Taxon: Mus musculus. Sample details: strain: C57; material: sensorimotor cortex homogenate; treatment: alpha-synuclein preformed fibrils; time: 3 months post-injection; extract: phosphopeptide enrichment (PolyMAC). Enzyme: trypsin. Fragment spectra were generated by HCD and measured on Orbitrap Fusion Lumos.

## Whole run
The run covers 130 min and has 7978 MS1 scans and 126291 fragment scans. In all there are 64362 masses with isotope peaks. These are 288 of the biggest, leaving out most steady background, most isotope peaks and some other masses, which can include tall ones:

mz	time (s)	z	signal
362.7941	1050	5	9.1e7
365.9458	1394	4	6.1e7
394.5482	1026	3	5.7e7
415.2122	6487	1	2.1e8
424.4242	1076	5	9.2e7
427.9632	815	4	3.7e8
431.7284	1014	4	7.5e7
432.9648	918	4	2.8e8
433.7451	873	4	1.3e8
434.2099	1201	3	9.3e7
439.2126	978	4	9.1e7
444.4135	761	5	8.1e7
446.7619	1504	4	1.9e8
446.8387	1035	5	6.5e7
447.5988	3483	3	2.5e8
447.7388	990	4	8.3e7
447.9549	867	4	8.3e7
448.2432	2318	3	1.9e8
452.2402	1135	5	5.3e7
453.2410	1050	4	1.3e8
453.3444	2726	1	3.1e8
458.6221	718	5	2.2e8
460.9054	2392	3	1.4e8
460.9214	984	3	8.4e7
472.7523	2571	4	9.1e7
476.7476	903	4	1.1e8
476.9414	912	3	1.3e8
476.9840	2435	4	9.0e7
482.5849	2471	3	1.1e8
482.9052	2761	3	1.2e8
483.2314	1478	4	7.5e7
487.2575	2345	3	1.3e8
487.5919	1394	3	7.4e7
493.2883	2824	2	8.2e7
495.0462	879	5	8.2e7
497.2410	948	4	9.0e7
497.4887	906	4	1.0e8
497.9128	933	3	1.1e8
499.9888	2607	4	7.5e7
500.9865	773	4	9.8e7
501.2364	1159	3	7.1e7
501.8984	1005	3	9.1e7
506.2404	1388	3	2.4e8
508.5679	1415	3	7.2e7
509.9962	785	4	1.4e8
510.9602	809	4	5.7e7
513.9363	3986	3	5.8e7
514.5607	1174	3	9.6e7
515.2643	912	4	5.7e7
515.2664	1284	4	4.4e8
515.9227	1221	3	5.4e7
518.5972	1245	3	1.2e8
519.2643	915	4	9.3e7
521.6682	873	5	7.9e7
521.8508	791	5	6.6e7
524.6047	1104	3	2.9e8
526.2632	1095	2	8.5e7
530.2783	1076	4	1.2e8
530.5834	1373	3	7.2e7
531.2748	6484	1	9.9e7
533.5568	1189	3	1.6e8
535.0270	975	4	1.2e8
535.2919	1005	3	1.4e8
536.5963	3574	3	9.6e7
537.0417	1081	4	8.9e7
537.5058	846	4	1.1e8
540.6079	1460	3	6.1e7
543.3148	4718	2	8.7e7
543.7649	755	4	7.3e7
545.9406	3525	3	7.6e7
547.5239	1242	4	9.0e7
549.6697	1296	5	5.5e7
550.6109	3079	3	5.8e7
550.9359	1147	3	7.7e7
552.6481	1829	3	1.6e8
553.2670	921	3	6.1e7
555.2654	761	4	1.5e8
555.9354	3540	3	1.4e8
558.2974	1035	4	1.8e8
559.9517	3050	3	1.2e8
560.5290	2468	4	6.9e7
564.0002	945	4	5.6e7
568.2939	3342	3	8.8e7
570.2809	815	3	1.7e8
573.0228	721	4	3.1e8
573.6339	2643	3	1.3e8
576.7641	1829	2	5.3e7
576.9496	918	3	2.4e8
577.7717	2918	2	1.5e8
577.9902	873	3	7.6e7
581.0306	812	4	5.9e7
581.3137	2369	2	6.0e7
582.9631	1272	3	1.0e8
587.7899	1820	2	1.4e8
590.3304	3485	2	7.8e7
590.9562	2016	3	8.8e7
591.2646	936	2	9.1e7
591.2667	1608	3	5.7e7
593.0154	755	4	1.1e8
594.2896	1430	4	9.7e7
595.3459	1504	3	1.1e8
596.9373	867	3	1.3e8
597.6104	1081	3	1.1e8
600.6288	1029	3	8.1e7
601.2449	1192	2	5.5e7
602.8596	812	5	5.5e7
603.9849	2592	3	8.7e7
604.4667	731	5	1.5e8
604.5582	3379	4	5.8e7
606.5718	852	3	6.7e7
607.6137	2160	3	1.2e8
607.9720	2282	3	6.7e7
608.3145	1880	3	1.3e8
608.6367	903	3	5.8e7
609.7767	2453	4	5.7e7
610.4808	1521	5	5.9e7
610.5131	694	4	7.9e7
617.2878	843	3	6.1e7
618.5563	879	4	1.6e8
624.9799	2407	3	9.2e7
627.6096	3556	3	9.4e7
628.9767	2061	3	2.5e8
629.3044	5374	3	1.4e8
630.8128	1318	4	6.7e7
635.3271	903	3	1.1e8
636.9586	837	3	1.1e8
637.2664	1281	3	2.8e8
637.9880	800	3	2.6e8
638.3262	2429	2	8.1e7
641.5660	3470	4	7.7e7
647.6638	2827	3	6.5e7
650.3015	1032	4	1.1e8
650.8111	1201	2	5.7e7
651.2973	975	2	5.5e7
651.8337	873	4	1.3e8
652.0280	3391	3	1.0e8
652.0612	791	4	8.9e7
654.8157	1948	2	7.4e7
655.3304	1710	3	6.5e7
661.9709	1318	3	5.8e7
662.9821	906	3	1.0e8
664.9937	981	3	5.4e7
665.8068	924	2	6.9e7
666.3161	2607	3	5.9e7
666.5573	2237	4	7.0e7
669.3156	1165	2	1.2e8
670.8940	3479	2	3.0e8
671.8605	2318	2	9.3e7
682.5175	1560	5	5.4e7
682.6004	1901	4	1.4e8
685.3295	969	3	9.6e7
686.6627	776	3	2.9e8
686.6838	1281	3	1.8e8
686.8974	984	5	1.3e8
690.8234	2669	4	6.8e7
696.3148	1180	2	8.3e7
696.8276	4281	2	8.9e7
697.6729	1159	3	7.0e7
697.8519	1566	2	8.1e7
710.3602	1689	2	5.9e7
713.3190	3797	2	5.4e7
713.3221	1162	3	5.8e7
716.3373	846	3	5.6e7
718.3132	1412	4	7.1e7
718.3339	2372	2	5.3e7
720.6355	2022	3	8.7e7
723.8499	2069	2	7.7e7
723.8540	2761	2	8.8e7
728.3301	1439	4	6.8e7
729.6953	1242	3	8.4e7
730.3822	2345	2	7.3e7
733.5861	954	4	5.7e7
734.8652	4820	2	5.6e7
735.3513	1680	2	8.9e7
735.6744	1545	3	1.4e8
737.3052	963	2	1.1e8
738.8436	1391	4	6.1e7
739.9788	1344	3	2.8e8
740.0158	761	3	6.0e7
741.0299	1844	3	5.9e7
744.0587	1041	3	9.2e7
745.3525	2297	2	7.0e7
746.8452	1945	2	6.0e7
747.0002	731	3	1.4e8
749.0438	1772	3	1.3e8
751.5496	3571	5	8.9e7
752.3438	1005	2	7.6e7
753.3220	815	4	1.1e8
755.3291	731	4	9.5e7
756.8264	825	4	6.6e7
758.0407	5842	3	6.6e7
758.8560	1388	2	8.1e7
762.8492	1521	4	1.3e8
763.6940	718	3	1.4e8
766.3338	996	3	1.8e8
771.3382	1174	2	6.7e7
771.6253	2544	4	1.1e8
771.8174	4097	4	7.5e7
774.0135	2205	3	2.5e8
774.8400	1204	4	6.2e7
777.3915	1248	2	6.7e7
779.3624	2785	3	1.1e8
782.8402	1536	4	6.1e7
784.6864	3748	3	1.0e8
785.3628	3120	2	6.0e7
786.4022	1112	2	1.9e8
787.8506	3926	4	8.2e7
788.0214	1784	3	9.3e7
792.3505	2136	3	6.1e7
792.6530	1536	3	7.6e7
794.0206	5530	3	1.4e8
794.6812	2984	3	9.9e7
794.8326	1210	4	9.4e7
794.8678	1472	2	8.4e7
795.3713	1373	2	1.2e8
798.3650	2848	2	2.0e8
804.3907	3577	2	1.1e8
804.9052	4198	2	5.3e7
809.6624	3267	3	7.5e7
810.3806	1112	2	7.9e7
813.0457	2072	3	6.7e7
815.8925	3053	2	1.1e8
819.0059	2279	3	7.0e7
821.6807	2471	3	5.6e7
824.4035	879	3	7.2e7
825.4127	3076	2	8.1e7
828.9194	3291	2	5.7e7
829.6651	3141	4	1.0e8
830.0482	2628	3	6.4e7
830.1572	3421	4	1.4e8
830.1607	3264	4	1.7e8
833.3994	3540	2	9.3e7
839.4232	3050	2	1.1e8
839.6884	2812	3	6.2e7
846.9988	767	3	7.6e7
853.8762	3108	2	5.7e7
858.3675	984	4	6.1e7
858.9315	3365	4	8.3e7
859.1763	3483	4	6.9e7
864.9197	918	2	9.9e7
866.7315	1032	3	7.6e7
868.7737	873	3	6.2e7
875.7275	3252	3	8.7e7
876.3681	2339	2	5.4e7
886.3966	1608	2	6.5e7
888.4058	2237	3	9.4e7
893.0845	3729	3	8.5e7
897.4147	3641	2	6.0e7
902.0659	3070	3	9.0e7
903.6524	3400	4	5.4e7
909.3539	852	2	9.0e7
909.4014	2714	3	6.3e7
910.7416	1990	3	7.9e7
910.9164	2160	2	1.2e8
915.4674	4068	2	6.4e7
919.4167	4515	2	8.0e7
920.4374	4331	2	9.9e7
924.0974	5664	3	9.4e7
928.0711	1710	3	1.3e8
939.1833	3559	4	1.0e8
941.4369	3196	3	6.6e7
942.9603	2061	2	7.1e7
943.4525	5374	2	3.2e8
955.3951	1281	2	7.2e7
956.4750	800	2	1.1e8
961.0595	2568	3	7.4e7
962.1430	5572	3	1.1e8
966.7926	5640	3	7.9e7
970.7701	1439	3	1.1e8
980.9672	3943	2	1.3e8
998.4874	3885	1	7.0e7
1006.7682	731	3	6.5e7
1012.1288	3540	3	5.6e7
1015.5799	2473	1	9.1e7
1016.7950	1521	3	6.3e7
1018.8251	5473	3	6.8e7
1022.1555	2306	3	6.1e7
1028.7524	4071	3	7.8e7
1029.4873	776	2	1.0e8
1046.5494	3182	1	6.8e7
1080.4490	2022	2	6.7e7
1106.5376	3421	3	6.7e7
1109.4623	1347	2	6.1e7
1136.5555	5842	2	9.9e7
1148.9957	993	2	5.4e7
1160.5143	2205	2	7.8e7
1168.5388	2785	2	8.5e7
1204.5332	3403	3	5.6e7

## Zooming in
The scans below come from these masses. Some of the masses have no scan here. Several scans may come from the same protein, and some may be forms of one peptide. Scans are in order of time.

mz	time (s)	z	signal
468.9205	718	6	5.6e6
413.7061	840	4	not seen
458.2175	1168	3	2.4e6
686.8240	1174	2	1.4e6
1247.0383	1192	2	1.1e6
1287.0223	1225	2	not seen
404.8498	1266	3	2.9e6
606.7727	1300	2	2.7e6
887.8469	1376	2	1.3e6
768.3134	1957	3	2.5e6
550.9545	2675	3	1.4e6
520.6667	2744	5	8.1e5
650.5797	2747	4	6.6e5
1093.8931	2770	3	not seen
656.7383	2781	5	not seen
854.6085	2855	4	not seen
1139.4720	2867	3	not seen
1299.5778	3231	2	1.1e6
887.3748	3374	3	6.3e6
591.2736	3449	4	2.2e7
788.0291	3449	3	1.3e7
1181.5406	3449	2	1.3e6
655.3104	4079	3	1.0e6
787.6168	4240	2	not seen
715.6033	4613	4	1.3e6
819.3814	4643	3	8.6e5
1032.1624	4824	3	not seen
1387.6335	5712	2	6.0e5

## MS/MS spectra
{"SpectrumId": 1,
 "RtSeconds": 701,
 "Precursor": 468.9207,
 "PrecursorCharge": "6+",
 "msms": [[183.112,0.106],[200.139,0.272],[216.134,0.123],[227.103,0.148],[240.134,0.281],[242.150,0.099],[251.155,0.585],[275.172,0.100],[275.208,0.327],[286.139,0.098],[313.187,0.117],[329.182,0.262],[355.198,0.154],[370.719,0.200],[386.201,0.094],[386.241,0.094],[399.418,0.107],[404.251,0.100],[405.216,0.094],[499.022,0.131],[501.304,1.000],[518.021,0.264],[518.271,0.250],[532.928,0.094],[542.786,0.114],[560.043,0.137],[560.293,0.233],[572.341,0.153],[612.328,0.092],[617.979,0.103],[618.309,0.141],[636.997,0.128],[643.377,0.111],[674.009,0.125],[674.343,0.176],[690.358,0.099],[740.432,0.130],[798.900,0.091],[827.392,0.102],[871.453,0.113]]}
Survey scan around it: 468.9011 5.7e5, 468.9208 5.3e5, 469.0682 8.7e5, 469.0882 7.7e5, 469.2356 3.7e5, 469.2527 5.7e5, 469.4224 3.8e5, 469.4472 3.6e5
Leading candidate: none found

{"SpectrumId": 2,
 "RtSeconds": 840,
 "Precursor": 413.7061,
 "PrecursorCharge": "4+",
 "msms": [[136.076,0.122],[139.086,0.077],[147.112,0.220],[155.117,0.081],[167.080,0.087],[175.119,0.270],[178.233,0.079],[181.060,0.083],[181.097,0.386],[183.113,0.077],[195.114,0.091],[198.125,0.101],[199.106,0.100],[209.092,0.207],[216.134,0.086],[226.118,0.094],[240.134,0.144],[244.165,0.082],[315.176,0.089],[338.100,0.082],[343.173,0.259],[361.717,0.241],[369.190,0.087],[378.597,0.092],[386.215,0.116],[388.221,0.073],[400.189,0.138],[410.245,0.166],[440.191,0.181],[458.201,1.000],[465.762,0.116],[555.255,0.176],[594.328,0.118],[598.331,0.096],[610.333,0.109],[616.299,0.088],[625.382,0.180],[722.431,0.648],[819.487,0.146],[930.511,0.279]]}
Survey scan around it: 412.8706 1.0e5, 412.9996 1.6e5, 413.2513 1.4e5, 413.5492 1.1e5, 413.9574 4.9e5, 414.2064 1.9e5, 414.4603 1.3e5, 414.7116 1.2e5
Leading candidate: RGEDPPT[+79.9663]PPPRPQK (almost certain)
Protein: RalBP1-associated Eps domain-containing protein 2 (Reps2, Q80XA6)
Ion assignments: y1 (147.112), int. PP (195.114), int. PQ-CO (198.125), int. PQ (226.118), a3 (315.176), b3 (343.173), y6²⁺ (361.717), y7²⁺ (410.245), b4-H2O (440.191), b4 (458.201), b5 (555.255), y5 (625.382), y6 (722.431), y7 (819.487)

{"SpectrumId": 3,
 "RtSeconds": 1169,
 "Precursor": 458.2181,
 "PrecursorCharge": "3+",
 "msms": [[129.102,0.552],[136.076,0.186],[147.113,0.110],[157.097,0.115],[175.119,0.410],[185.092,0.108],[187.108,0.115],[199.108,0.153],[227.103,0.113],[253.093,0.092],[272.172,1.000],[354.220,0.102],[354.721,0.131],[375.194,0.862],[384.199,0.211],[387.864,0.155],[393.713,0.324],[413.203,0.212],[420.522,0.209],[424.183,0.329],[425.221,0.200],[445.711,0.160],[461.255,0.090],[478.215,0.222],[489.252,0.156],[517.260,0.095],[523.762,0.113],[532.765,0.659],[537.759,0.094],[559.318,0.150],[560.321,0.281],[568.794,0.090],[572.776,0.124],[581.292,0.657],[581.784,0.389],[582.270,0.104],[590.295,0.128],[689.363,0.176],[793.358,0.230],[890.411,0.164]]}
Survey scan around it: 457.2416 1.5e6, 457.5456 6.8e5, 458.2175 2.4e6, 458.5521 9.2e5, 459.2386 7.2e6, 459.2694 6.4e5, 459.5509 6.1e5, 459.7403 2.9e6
Leading candidate: LPSLDHRDS[+79.9663]PR (almost certain)
Protein: Rho guanine nucleotide exchange factor 17 (Arhgef17, Q80U35)
Ion assignments: int. PS-CO (157.097), y1 (175.119), int. PS (185.092), int. DH (253.093), y2 (272.172), y6-H3PO4²⁺ (375.194), int. PSLD (413.203), y10³⁺ (420.522), y6²⁺ (424.183), y8-H3PO4²⁺ (489.252), y9-H3PO4²⁺ (532.765), y10-H3PO4²⁺ (581.292)

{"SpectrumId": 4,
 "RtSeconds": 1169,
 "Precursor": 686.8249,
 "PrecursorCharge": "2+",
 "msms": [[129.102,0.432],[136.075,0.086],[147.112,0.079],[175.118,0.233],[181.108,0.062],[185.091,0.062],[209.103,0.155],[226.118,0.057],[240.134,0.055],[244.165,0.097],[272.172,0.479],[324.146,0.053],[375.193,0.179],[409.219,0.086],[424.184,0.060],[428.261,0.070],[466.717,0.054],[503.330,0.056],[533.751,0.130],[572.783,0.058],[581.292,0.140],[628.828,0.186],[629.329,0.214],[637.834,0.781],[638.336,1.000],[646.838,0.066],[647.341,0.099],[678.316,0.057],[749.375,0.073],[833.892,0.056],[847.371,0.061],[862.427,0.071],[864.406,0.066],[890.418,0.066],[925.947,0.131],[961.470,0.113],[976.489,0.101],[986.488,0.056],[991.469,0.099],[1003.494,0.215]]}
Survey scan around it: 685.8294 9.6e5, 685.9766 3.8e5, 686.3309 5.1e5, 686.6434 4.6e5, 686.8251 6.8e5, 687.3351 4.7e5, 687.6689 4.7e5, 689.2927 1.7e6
Same neutral mass as scan 3, at another charge and at about the same time. Recurring here: scan 3's y1, y2 and y6²⁺.
Leading candidate: LPSLDHRDS[+79.9663]PR (almost certain)
Protein: Rho guanine nucleotide exchange factor 17 (Arhgef17, Q80U35)
Ion assignments: y1 (175.118), y2 (272.172), y6-H3PO4²⁺ (375.193), y6²⁺ (424.184), y10-H3PO4²⁺ (581.292), precursor-H3PO4²⁺ (637.834), precursor-H3PO4²⁺ isotope (638.336), precursor-NH3²⁺ (678.316), y6-H3PO4 (749.375), y6 (847.371), y7-H3PO4 (864.406), b9-H3PO4 (1003.494)

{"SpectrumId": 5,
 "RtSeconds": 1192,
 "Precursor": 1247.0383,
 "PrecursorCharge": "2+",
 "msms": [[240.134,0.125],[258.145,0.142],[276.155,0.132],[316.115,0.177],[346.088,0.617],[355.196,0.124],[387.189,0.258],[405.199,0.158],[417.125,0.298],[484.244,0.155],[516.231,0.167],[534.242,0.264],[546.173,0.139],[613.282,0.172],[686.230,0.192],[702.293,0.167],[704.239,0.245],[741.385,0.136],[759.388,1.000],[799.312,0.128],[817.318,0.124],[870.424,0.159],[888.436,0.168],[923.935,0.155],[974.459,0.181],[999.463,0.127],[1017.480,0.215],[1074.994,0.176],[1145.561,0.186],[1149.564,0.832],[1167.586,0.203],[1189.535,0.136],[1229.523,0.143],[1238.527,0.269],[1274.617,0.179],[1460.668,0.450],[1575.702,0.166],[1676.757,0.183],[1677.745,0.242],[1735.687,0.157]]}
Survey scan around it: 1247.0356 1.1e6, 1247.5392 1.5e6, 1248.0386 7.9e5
Leading candidate: DDDAETGLTDGEEKEEPKEEEK (almost certain)
Protein: Synaptotagmin-1 (Syt1, P46096)
Ion assignments: y2-H2O (258.145), y2 (276.155), int. DAE (316.115), b3 (346.088), int. EPK (355.196), y3-H2O (387.189), y3 (405.199), b4 (417.125), int. KEEP (484.244), y4-H2O (516.231), y4 (534.242), b5 (546.173), int. PKEEE (613.282), b7-H2O (686.230), b7 (704.239), y6-H2O (741.385), y6 (759.388), b8-H2O (799.312), b8 (817.318), y7-H2O (870.424), y7 (888.436), y16²⁺ (923.935), y17²⁺ (974.459), y8-H2O (999.463), y8 (1017.480), y9 (1145.561), y21²⁺ (1189.535), precursor-NH3²⁺ (1238.527), y10 (1274.617), y12 (1460.668), y13 (1575.702), y14 (1676.757)

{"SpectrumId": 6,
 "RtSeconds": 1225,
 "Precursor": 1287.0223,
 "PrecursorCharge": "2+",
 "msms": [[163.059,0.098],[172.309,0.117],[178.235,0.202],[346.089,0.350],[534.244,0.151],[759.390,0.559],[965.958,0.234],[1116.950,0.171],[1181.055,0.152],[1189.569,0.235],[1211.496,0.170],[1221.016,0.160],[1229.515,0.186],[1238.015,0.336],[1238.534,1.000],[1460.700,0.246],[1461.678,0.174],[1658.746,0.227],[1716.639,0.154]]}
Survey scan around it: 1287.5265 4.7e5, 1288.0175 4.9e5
Relative to scan 5, the neutral mass is about 79.97 Da heavier. The peaks in common include that scan's b3, y4, y6 and y12. Moved by the same mass, divided by the ion's charge: scan 5's y21²⁺ to 1229.515.
Leading candidate: DDDAETGLT[+79.9663]DGEEKEEPKEEEK (more likely than not); alternatively DDDAET[+79.9663]GLTDGEEKEEPKEEEK (less likely)
Protein: Synaptotagmin-1 (Syt1, P46096)
Ion assignments (best match): b3 (346.089), y4 (534.244), y6 (759.390), y21-NH3²⁺ (1221.016), y21²⁺ (1229.515), precursor-H3PO4²⁺ (1238.015), y12 (1460.700), y14-H3PO4 (1658.746)

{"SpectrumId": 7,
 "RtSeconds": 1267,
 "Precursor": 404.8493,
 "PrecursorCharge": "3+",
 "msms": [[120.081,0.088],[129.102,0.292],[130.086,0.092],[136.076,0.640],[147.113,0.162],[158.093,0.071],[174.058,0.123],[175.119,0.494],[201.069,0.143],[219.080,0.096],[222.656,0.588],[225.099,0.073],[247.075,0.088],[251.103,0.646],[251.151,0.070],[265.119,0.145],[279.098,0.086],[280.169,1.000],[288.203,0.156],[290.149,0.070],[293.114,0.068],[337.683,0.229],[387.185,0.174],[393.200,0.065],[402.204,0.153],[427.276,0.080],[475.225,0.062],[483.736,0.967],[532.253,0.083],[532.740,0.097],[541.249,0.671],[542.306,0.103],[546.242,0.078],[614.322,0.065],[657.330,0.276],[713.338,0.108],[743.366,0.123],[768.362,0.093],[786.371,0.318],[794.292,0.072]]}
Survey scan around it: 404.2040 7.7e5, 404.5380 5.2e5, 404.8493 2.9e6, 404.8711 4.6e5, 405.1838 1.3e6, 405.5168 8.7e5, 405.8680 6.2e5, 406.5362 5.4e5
Leading candidate: MDYEDDRLR (almost certain)
Protein: Matrin-3 (Matr3, Q8K310)
Ion assignments: immonium Y (136.076), y1-NH3 (158.093), y1 (175.119), a2 (219.080), y3²⁺ (222.656), b2 (247.075), int. DY-CO (251.103), int. YE-CO (265.119), int. DY (279.098), y4²⁺ (280.169), y2 (288.203), int. YE (293.114), y5²⁺ (337.683), y6-H2O²⁺ (393.200), y6²⁺ (402.204), y3-NH3 (427.276), y7-NH3²⁺ (475.225), y7²⁺ (483.736), y8-NH3²⁺ (532.740), y8²⁺ (541.249), y4-NH3 (542.306), y5-NH3 (657.330), y6-NH3 (786.371)

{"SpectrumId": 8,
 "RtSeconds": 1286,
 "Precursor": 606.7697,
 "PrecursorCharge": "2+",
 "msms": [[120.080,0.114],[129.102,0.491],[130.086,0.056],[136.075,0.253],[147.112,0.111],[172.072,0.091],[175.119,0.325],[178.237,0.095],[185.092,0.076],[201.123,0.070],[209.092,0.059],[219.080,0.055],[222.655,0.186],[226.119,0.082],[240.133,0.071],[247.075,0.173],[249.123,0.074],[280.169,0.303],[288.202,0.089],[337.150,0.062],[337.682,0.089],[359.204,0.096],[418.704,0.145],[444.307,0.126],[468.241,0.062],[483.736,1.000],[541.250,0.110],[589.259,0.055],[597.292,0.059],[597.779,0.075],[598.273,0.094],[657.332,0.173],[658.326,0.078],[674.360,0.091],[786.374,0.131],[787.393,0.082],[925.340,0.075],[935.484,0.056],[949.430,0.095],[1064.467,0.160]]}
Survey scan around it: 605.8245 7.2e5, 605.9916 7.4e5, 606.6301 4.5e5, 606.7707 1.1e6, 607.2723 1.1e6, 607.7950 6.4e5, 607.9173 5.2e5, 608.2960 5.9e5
Same neutral mass as scan 7, in a different charge state and at about the same time. Shared peaks include that scan's b2, y1, y2, y4²⁺, y5²⁺, y7²⁺ and y8²⁺.
Leading candidate: MDYEDDRLR (almost certain)
Protein: Matrin-3 (Matr3, Q8K310)
Ion assignments: immonium Y (136.075), y1 (175.119), a2 (219.080), b2 (247.075), y4²⁺ (280.169), y2 (288.202), y5²⁺ (337.682), y3 (444.307), y7²⁺ (483.736), y8²⁺ (541.250), y5-NH3 (657.332), y5 (674.360), y6-NH3 (786.374), b7 (925.340), y7-NH3 (949.430), y8-NH3 (1064.467)

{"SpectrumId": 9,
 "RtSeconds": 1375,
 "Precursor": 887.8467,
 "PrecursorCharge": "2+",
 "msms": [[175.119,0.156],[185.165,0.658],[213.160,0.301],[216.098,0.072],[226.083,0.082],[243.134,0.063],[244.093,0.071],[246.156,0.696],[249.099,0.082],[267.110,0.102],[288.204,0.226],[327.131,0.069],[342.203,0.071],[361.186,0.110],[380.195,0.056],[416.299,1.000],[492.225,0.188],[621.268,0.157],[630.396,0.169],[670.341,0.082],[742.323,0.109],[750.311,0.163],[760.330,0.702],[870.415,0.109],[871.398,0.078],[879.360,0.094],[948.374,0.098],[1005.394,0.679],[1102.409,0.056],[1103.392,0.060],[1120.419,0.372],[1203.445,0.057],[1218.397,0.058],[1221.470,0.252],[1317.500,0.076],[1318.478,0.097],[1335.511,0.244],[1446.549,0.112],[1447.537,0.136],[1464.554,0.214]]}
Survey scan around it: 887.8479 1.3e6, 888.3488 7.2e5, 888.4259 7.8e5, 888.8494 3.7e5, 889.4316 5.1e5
Leading candidate: VIENTDGS[+79.9663]EEEMDAR (almost certain)
Protein: Myosin-11 (Myh11, O08638)
Ion assignments: y1 (175.119), a2 (185.165), b2 (213.160), int. NT (216.098), int. EN-H2O (226.083), int. IE (243.134), int. EN (244.093), y2 (246.156), b3 (342.203), y3 (361.186), y4 (492.225), y5 (621.268), y6 (750.311), y7 (879.360), y8-H3PO4 (948.374), y9-H3PO4 (1005.394), y10-H3PO4 (1120.419), y10 (1218.397), y11-H3PO4 (1221.470), y12-H3PO4 (1335.511), y13-H3PO4 (1464.554)

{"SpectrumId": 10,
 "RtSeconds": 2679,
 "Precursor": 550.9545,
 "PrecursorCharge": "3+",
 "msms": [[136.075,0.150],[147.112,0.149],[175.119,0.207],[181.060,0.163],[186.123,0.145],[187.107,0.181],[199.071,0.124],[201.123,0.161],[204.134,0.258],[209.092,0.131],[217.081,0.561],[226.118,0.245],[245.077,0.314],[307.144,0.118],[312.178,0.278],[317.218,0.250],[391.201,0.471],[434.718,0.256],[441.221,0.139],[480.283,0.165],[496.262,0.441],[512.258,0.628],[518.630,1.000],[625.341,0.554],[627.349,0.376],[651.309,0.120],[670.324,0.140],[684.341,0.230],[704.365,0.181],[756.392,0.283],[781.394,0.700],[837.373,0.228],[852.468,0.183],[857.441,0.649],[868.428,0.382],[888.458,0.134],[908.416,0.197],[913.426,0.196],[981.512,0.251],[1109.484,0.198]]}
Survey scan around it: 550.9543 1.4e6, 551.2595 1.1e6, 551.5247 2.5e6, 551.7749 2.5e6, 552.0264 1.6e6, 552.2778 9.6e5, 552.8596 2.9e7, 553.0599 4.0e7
Leading candidate: DKPTEVENLLAEHR (almost certain)
Protein: 6-phosphofructo-2-kinase/fructose-2,6-bisphosphatase 2 (Q8CDS6)
Ion assignments: y1 (175.119), b2-H2O (226.118), y2 (312.178), y3 (441.221), y4 (512.258), y5 (625.341), y12²⁺ (704.365), y7 (852.468), b8 (913.426), y8 (981.512)
Probable second peptide in the scan: DETEFYLGK (2+), giving y1 (147.112), y2 (204.134), b2 (245.077), y3 (317.218), y4 (480.283), y5 (627.349), y6 (756.392), y7 (857.441)

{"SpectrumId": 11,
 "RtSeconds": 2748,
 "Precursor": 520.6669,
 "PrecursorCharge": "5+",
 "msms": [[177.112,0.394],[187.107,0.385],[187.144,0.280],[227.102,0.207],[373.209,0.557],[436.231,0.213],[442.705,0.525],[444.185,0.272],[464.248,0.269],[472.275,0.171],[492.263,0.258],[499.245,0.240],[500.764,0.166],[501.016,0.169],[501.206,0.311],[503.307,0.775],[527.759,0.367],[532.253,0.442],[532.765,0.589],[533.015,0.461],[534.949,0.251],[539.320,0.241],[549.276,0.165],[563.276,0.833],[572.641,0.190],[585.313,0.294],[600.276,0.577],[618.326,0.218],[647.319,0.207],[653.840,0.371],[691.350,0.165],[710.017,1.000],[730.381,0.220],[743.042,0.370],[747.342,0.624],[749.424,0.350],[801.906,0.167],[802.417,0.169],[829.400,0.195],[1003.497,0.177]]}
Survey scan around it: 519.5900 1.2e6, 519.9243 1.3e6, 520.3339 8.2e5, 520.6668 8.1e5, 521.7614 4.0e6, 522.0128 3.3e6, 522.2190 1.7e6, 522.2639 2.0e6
Leading candidate: RGDDGVFHLGAPAHDRPLTDVPEK (almost certain)
Protein: MKIAA4127 protein (Bltp3a, Q570Z6)
Ion assignments: y3²⁺ (187.107), int. PE (227.102), y3 (373.209), y11³⁺ (436.231), b8²⁺ (442.705), b4 (444.185), y4 (472.275), y13³⁺ (492.263), b9²⁺ (499.245), b5 (501.206), b10²⁺ (527.759), y15³⁺ (534.949), b11²⁺ (563.276), y16³⁺ (572.641), y10²⁺ (585.313), b6 (600.276), y17³⁺ (618.326), b13²⁺ (647.319), y11²⁺ (653.840), b20³⁺ (710.017), b21³⁺ (743.042), b7 (747.342), y15²⁺ (801.906)

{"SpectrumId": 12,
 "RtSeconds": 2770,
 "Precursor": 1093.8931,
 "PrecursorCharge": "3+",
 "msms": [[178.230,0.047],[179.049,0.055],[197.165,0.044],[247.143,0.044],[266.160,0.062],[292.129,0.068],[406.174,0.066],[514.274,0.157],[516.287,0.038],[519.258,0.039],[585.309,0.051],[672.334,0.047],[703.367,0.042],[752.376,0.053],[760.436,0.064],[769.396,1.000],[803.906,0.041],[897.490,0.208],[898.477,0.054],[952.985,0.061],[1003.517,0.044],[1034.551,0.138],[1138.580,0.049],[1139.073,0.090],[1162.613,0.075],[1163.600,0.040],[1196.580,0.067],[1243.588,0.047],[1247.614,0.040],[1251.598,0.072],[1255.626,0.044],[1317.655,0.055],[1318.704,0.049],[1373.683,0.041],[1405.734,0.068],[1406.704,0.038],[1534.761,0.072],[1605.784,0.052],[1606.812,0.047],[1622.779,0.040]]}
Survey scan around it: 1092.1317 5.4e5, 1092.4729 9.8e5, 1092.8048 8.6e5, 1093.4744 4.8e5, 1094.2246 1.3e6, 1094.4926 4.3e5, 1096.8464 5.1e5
Leading candidate: KIYQNIQDGSLDLDAAESGVQHKPSAPQGGR (more likely than not); alternatively KIYQNIQDGSLDLNAAESGVQHKPSAPQGGR picked at isotope +1 (less likely)
Protein: Ras-related protein Rab-14 (Rab14, Q91V41) (or a close relative), if the peptide is right
Ion assignments (best match): int. HK (266.160), int. YQ (292.129), int. YQN (406.174), y5 (514.274), b4-NH3 (516.287), int. IYQN (519.258), y6 (585.309), y7 (672.334), y14²⁺ (703.367), y8-NH3 (752.376), b6 (760.436), y8 (769.396), y9 (897.490), y19²⁺ (952.985), b8 (1003.517), y10 (1034.551), y23²⁺ (1139.073), y11 (1162.613), y24²⁺ (1196.580), b23-NH3²⁺ (1247.614), y25-H2O²⁺ (1251.598), y13 (1318.704), y14 (1405.734), y15 (1534.761), y16 (1605.784)

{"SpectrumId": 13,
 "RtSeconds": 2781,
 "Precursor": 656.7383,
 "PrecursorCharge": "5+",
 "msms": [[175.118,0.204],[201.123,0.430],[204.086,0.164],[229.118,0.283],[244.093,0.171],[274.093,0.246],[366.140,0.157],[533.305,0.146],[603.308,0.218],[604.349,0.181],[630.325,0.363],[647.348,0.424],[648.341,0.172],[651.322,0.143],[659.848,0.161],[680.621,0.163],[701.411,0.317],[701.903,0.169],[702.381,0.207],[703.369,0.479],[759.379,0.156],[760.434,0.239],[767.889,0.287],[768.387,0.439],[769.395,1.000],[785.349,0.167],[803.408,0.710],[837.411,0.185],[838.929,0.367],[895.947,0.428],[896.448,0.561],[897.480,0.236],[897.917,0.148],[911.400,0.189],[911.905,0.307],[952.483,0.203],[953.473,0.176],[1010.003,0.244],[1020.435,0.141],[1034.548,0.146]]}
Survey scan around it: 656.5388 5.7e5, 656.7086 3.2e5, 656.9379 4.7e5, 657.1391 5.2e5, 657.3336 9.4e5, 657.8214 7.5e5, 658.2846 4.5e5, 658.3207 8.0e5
Leading candidate: KIYQNIQDGSLDLNAAESGVQHKPSAPQGGR picked at isotope +1 (highly likely)
Protein: Ras-related protein Rab-14 (Rab14, Q91V41)
Ion assignments: y1 (175.118), int. SL (201.123), int. LD (229.118), int. QD (244.093), b4 (533.305), b5-NH3 (630.325), b5 (647.348), y13²⁺ (659.848), y14²⁺ (703.369), y23³⁺ (759.379), b6 (760.434), y15²⁺ (767.889), y15²⁺ isotope (768.387), y8 (769.395), y16²⁺ (803.408), b23³⁺ (837.411), y17²⁺ (838.929), y18²⁺ (895.947), y18²⁺ isotope (896.448), y9 (897.480), y19²⁺ (952.483), y20²⁺ (1010.003), y10 (1034.548)

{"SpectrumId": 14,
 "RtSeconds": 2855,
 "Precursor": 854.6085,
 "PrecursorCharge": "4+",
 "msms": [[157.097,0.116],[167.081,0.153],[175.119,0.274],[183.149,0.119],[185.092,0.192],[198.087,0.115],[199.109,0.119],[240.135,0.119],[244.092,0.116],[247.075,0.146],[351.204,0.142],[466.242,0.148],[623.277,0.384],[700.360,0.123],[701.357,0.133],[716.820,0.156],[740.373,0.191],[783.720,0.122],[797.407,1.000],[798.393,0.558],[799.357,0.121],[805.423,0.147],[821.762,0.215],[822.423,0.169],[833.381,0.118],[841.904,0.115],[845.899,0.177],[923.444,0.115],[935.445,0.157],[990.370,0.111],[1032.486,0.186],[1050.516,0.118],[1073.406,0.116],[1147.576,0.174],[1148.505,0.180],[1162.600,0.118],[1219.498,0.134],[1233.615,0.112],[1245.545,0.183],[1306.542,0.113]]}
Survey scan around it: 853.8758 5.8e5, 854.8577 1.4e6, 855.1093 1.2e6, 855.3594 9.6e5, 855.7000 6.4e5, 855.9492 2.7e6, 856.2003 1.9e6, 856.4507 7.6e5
Leading candidate: MDNEDKQETQSPTMS[+79.9663]PLASPPSS[+79.9663]PPHYQR (about even); alternatively MDNEDKQETQSPTMSPLAS[+79.9663]PPSS[+79.9663]PPHYQR (less likely); alternatively MDNEDKQETQSPTMS[+79.9663]PLASPPS[+79.9663]SPPHYQR (less likely)
Protein: RalBP1-associated Eps domain-containing protein 2 (Reps2, Q80XA6), if the peptide is right
Ion assignments (best match): int. SP-CO (157.097), int. SP-H2O (167.081), y1 (175.119), int. SP (185.092), int. PT (199.109), int. NE (244.092), b2 (247.075), y3 (466.242), y10²⁺ (623.277), y5 (700.360), y6 (797.407), y15-H3PO4²⁺ (841.904), b8 (990.370), y9-H3PO4 (1050.516), b9-H2O (1073.406), y10-H3PO4 (1147.576), y9 (1148.505), b10 (1219.498), y10 (1245.545), b11 (1306.542)

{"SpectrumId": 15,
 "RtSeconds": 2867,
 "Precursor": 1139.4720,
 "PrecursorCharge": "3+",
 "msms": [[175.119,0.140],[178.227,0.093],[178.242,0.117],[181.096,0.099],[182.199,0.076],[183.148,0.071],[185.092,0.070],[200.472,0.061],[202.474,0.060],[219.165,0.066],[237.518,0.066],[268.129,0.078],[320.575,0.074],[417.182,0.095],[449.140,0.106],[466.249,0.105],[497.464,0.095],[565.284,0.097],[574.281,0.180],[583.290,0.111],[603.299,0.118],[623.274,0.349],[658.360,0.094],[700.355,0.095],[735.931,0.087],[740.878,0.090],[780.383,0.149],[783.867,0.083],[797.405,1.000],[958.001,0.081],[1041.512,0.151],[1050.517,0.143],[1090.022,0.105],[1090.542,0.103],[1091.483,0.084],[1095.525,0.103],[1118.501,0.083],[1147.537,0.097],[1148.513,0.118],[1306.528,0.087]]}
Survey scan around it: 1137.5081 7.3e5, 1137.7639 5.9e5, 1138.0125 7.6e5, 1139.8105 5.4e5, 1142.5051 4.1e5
Leading candidate: MDNEDKQETQSPTMSPLAS[+79.9663]PPSS[+79.9663]PPHYQR picked at isotope +1 (about even); alternatively MDNEDKQETQSPTMS[+79.9663]PLASPPSS[+79.9663]PPHYQR picked at isotope +1 (less likely); alternatively MDNEDKQETQSPT[+79.9663]MSPLASPPSS[+79.9663]PPHYQR picked at isotope +1 (less likely); alternatively MDNEDKQETQS[+79.9663]PTMSPLASPPSS[+79.9663]PPHYQR picked at isotope +1 (less likely)
Protein: RalBP1-associated Eps domain-containing protein 2 (Reps2, Q80XA6), if the peptide is right
Ion assignments (best match): y1 (175.119), int. SP (185.092), int. SPTM (417.182), int. S[+79.9663]PPS (449.140), y10-H3PO4²⁺ (574.281), y4 (603.299), y10²⁺ (623.274), y5 (700.355), y6-NH3 (780.383), y6 (797.405), y9-H3PO4 (1050.517), b11 (1306.528)

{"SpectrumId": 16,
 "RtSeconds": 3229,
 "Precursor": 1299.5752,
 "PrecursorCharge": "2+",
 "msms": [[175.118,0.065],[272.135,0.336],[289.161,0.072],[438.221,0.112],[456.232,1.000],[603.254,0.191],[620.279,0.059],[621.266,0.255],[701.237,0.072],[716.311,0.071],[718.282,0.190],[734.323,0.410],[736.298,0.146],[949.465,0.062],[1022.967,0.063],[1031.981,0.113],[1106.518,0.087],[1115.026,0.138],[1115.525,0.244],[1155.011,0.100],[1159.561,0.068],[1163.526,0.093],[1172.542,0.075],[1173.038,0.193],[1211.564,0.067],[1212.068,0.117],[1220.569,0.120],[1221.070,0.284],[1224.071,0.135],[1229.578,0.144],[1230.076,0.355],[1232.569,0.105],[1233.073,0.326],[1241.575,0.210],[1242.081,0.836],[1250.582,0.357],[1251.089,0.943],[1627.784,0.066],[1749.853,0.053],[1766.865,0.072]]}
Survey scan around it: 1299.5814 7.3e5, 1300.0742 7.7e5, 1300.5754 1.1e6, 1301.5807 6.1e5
Leading candidate: RDS[+79.9663]FDDRGPSLNPVLDYDHGSR (more likely than not); alternatively RDSFDDRGPS[+79.9663]LNPVLDYDHGSR (less likely)
Protein: Matrin-3 (Matr3, Q8K310)
Ion assignments (best match): y1 (175.118), b2 (272.135), y4-H2O (438.221), y4 (456.232), b5-H3PO4 (603.254), b5 (701.237), y6-H2O (716.311), b6-H3PO4 (718.282), y6 (734.323), y17²⁺ (949.465), b18-H3PO4²⁺ (1022.967), y20-H3PO4²⁺ (1115.026), y20-H3PO4²⁺ isotope (1115.525), y20-H2O²⁺ (1155.011), b21-H3PO4²⁺ (1163.526), y21-H3PO4²⁺ (1172.542), y21-H3PO4²⁺ isotope (1173.038), precursor-H3PO4²⁺ (1250.582), precursor-H3PO4²⁺ isotope (1251.089), b16-H3PO4 (1766.865)

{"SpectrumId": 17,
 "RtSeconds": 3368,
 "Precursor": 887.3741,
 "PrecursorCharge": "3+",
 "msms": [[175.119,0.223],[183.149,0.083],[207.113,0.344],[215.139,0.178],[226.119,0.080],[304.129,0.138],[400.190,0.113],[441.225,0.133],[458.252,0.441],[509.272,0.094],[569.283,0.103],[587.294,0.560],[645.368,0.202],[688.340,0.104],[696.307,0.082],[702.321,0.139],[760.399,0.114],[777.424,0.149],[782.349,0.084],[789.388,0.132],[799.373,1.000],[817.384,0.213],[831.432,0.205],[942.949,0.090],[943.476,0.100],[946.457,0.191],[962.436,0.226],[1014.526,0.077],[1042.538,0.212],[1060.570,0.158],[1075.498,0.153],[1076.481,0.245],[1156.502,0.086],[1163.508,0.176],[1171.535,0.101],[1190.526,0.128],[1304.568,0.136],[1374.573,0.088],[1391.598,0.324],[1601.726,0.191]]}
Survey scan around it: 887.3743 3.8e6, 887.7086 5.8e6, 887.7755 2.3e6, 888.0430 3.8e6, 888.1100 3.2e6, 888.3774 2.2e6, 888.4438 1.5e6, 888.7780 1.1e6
Leading candidate: SFS[+79.9663]VEREPQENNSNYPDEPWR (about even); alternatively S[+79.9663]FSVEREPQENNSNYPDEPWR (about even)
Protein: RalBP1-associated Eps domain-containing protein 2 (Reps2, Q80XA6)
Ion assignments (best match): y1 (175.119), a2 (207.113), int. PQ (226.119), b3-H3PO4 (304.129), y6²⁺ (400.190), y3-NH3 (441.225), y3 (458.252), y4-H2O (569.283), y4 (587.294), b6-H3PO4 (688.340), y11²⁺ (696.307), y5 (702.321), y6-NH3 (782.349), y6 (799.373), b7-H3PO4 (817.384), y7 (962.436), y8 (1076.481), y9 (1163.508), b10-H3PO4 (1171.535), y11-NH3 (1374.573), y11 (1391.598)
Probable second peptide in the scan: EIGNLLHPSVPISNDEDADNKVER (3+), giving y5 (645.368), y6 (760.399), b7 (777.424), y7 (831.432), y8 (946.457), y9 (1075.498), y10 (1190.526), y11 (1304.568)

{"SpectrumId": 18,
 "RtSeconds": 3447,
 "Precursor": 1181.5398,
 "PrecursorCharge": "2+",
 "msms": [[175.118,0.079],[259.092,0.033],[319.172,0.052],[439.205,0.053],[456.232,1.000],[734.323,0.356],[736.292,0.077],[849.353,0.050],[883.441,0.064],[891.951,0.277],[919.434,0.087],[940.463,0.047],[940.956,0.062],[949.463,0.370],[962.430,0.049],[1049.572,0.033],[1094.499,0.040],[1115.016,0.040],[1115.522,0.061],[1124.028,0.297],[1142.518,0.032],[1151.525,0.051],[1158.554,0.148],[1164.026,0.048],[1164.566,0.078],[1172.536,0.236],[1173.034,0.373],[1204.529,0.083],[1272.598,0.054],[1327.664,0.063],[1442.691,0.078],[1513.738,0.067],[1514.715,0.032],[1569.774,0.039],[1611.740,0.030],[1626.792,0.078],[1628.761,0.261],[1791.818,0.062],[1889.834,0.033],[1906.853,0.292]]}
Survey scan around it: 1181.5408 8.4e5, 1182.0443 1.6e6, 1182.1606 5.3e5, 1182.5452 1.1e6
Leading candidate: DSFDDRGPSLNPVLDYDHGSR (almost certain)
Protein: Matrin-3 (Matr3, Q8K310)
Ion assignments: y1 (175.118), y3 (319.172), y4-NH3 (439.205), y4 (456.232), y6 (734.323), b6 (736.292), y7 (849.353), y16-NH3²⁺ (883.441), y16²⁺ (891.951), y17-H2O²⁺ (940.463), y17-NH3²⁺ (940.956), y17²⁺ (949.463), y8 (962.430), b20²⁺ (1094.499), y20-H2O²⁺ (1115.016), y20-NH3²⁺ (1115.522), y20²⁺ (1124.028), y10 (1158.554), precursor-H2O²⁺ (1172.536), precursor-NH3²⁺ (1173.034), b11 (1204.529), y11 (1272.598), b14 (1513.738), y14 (1569.774), b15-NH3 (1611.740), y15 (1626.792), b15 (1628.761), b16 (1791.818), b17-NH3 (1889.834), b17 (1906.853)

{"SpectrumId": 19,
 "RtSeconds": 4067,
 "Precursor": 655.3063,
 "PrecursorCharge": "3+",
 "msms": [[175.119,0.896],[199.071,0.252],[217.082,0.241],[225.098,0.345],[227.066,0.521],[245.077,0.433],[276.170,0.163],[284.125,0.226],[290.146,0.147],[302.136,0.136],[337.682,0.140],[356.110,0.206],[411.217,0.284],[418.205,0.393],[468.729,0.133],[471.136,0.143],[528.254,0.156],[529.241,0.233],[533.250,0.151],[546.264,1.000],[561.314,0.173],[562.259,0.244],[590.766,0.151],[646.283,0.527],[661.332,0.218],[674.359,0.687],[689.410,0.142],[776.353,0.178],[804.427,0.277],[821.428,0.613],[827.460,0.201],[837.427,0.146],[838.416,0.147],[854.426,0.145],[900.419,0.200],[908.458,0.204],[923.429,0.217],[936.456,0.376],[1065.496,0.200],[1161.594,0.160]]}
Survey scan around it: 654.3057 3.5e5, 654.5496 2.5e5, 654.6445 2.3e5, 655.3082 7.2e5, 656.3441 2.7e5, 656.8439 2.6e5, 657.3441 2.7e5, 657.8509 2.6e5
Leading candidate: SHENGFMEDLDKTWVR (highly likely)
Protein: Glutamate receptor (Grin1, A2AI14)
Ion assignments: y1 (175.119), b2 (225.098), y4 (561.314), y5 (689.410), y9 (1161.594)

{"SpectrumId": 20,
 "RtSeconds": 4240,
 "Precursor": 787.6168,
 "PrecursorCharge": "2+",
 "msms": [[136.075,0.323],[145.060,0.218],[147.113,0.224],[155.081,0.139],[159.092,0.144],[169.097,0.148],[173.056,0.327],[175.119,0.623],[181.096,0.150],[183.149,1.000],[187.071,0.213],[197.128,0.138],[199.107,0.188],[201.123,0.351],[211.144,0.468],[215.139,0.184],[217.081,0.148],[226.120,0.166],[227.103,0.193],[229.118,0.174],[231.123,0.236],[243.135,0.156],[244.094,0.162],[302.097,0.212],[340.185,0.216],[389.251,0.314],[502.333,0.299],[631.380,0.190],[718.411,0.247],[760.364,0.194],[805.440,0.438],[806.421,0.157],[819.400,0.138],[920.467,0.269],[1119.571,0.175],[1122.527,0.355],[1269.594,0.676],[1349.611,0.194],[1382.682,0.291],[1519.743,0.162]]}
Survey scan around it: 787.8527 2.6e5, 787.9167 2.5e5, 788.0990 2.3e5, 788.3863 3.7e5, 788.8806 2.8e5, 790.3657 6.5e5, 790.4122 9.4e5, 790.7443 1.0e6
Leading candidate: no reliable match
Some peaks fit a peptide that may have been co-isolated: DGEPIENEEEDDEKHIFSDDSSELTIR (4+), giving b2 (173.056), y1 (175.119), b3 (302.097), y3 (389.251), y4 (502.333), y5 (631.380), y6 (718.411), y7 (805.440), y8 (920.467), y10 (1122.527), y11 (1269.594), y12 (1382.682), y13 (1519.743)

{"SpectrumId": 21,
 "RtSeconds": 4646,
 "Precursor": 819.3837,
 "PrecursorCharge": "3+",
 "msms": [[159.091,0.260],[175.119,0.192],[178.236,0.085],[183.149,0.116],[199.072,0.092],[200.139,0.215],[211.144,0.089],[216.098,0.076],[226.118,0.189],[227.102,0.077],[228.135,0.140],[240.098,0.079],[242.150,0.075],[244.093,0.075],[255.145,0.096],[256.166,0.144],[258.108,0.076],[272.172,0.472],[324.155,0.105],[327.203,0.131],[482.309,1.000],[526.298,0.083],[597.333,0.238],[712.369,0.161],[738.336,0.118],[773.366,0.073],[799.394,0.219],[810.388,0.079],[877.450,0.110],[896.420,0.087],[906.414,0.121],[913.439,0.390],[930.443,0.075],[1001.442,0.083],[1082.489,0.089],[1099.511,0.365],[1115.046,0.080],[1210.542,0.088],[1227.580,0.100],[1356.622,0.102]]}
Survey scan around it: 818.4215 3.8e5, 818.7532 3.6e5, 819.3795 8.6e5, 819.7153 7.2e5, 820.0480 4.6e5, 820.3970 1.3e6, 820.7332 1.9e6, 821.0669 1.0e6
Leading candidate: AALAQAADC[+57.0215]EVEQWNSDDPIPR (highly likely)
Protein: Glyoxylate reductase/hydroxypyruvate reductase (Grhpr, Q91Z53)
Ion assignments: immonium W (159.091), y1 (175.119), int. PI-CO (183.149), int. PI (211.144), int. EQ-H2O (240.098), y2-NH3 (255.145), b3 (256.166), int. EQ (258.108), y2 (272.172), b4 (327.203), y4 (482.309), b6 (526.298), b7 (597.333), b8 (712.369), y7 (799.394), y8-NH3 (896.420), y8 (913.439), b10 (1001.442), b11-H2O (1082.489), y9 (1099.511), y10-NH3 (1210.542), y10 (1227.580), y11 (1356.622)

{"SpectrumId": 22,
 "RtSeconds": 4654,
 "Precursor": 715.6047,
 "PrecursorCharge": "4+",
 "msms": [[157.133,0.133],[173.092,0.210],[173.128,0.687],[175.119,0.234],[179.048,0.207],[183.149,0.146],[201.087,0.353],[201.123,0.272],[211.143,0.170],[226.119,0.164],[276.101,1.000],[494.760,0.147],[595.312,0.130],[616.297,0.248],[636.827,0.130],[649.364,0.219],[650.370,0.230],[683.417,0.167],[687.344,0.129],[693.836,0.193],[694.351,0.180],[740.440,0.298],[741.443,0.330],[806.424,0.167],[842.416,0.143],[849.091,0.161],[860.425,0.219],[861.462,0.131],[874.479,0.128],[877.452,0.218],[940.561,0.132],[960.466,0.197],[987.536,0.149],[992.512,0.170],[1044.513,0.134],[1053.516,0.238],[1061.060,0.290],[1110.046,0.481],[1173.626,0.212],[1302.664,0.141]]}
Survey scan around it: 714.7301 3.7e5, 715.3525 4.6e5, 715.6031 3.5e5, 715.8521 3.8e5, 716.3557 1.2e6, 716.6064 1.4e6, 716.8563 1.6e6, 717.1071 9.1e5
Leading candidate: no confident match

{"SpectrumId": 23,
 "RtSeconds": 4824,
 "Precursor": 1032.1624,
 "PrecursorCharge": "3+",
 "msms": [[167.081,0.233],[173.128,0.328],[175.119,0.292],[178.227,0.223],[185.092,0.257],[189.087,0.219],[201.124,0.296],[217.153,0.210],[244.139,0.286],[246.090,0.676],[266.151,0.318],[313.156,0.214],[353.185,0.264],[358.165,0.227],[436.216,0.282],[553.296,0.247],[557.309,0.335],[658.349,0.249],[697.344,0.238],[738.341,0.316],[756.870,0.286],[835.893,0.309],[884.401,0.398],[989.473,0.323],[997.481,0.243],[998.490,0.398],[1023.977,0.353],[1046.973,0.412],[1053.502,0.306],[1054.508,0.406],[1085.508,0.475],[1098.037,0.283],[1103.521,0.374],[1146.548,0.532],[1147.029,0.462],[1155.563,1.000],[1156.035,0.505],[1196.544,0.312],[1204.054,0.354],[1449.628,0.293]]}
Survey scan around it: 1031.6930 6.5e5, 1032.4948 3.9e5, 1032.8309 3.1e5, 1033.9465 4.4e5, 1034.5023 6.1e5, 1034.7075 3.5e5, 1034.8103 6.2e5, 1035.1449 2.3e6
Leading candidate: RSSKDTQYHPTDIT[+79.9663]GPLNLSDPSVSTVV (less likely); alternatively RSSKDTQYHPT[+79.9663]DITGPLNLSDPSVSTVV (less likely); alternatively RSS[+79.9663]KDTQYHPTDITGPLNLSDPSVSTVV (less likely); alternatively RS[+79.9663]SKDTQYHPTDITGPLNLSDPSVSTVV (less likely)
Protein: Glutamate receptor (Grin1, A2AI14), if the peptide is right
Ion assignments (best match): y2 (217.153), b2 (244.139), b3-H2O (313.156), b13-NH3²⁺ (756.870), b15²⁺ (884.401), b17²⁺ (989.473), b18-H3PO4²⁺ (997.481), b9-H2O (1085.508), b9 (1103.521), b20²⁺ (1146.548), b21²⁺ (1204.054)

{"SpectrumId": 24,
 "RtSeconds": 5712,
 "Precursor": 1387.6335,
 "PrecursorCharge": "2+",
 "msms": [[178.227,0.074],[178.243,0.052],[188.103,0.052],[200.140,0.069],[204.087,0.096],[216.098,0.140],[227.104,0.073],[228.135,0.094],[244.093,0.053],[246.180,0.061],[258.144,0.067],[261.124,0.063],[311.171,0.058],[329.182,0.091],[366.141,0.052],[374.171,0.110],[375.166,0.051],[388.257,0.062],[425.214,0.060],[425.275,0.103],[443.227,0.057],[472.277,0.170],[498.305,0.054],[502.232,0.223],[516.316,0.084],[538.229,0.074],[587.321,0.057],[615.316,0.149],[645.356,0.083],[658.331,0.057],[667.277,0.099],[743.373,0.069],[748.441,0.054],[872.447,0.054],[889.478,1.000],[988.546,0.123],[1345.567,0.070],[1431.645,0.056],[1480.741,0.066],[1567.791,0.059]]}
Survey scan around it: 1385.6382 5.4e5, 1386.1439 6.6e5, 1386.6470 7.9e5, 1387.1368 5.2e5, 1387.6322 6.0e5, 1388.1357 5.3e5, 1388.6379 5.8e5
Leading candidate: NTLNPYYNESFS[+79.9663]FEVPFEQIQK (highly likely); alternatively NTLNPYYNES[+79.9663]FSFEVPFEQIQK (less likely)
Protein: Synaptotagmin-1 (Syt1, P46096)
Ion assignments (best match): a2 (188.103), int. LN-CO (200.140), b2 (216.098), int. LN (228.135), int. NE (244.093), y2-NH3 (258.144), int. PY (261.124), b3-H2O (311.171), b3 (329.182), int. PFE (374.171), int. NPY (375.166), y3 (388.257), b4-H2O (425.214), b4 (443.227), y4-H2O (498.305), int. PFEQ (502.232), y4 (516.316), int. NPYY (538.229), int. PFEQI (615.316), y5 (645.356), int. PYYNE (667.277), int. PFEQIQ (743.373), y7-NH3 (872.447), y7 (889.478), y8 (988.546), y11 (1431.645), y12-H3PO4 (1480.741), y13-H3PO4 (1567.791)

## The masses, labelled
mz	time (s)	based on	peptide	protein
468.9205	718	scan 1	not assigned	-
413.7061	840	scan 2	RGEDPPT[+79.9663]PPPRPQK	Reps2
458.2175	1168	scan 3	LPSLDHRDS[+79.9663]PR	Arhgef17
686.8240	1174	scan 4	LPSLDHRDS[+79.9663]PR	Arhgef17
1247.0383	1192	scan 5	DDDAETGLTDGEEKEEPKEEEK	Syt1
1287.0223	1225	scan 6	DDDAETGLT[+79.9663]DGEEKEEPKEEEK (site uncertain)	Syt1
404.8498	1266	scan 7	MDYEDDRLR	Matr3
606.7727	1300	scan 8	MDYEDDRLR	Matr3
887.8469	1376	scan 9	VIENTDGS[+79.9663]EEEMDAR	Myh11
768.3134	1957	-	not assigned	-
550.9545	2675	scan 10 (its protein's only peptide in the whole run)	DKPTEVENLLAEHR	6-phosphofructo-2-kinase/fructose-2,6-bisphosphatase 2 (Q8CDS6) (rests on one peptide)
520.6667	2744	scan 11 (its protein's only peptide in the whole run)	RGDDGVFHLGAPAHDRPLTDVPEK	Bltp3a (rests on one peptide)
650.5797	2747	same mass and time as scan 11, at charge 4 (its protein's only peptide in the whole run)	RGDDGVFHLGAPAHDRPLTDVPEK	Bltp3a (rests on one peptide)
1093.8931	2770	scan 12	KIYQNIQDGSLDLDAAESGVQHKPSAPQGGR (uncertain)	Rab14 (or a close relative), if the peptide is right
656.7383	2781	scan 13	KIYQNIQDGSLDLNAAESGVQHKPSAPQGGR picked at isotope +1	Rab14
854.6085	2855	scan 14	MDNEDKQETQSPTMS[+79.9663]PLASPPSS[+79.9663]PPHYQR (uncertain)	Reps2, if the peptide is right
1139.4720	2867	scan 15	MDNEDKQETQSPTMSPLAS[+79.9663]PPSS[+79.9663]PPHYQR picked at isotope +1 (only a guess)	Reps2, if the peptide is right
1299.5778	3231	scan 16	RDS[+79.9663]FDDRGPSLNPVLDYDHGSR (site uncertain)	Matr3
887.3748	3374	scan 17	SFS[+79.9663]VEREPQENNSNYPDEPWR (site uncertain)	Reps2
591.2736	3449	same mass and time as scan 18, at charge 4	DSFDDRGPSLNPVLDYDHGSR	Matr3
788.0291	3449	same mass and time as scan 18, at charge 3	DSFDDRGPSLNPVLDYDHGSR	Matr3
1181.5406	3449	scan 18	DSFDDRGPSLNPVLDYDHGSR	Matr3
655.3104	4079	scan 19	SHENGFMEDLDKTWVR	Grin1
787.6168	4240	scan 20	not assigned	-
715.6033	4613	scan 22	not assigned	-
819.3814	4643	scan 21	AALAQAADC[+57.0215]EVEQWNSDDPIPR	Grhpr
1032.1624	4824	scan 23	RSSKDTQYHPTDIT[+79.9663]GPLNLSDPSVSTVV (only a guess)	Grin1, if the peptide is right
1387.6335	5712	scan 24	NTLNPYYNESFS[+79.9663]FEVPFEQIQK (site uncertain)	Syt1

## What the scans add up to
- Scans 2 and 17: 2 peptides of RalBP1-associated Eps domain-containing protein 2 (Reps2, Q80XA6). These scans cover residues 243-263 and 460-473 of its 647 residues. Scans 14 and 15 may belong here too.
- Scans 5, 6 and 24: 2 peptides of Synaptotagmin-1 (Syt1, P46096). These scans cover residues 120-141 and 333-354 of its 421 residues.
- Scans 7, 8, 16 and 18: 3 peptides of Matrin-3 (Matr3, Q8K310). These scans cover residues 186-207 and 217-225 of its 846 residues.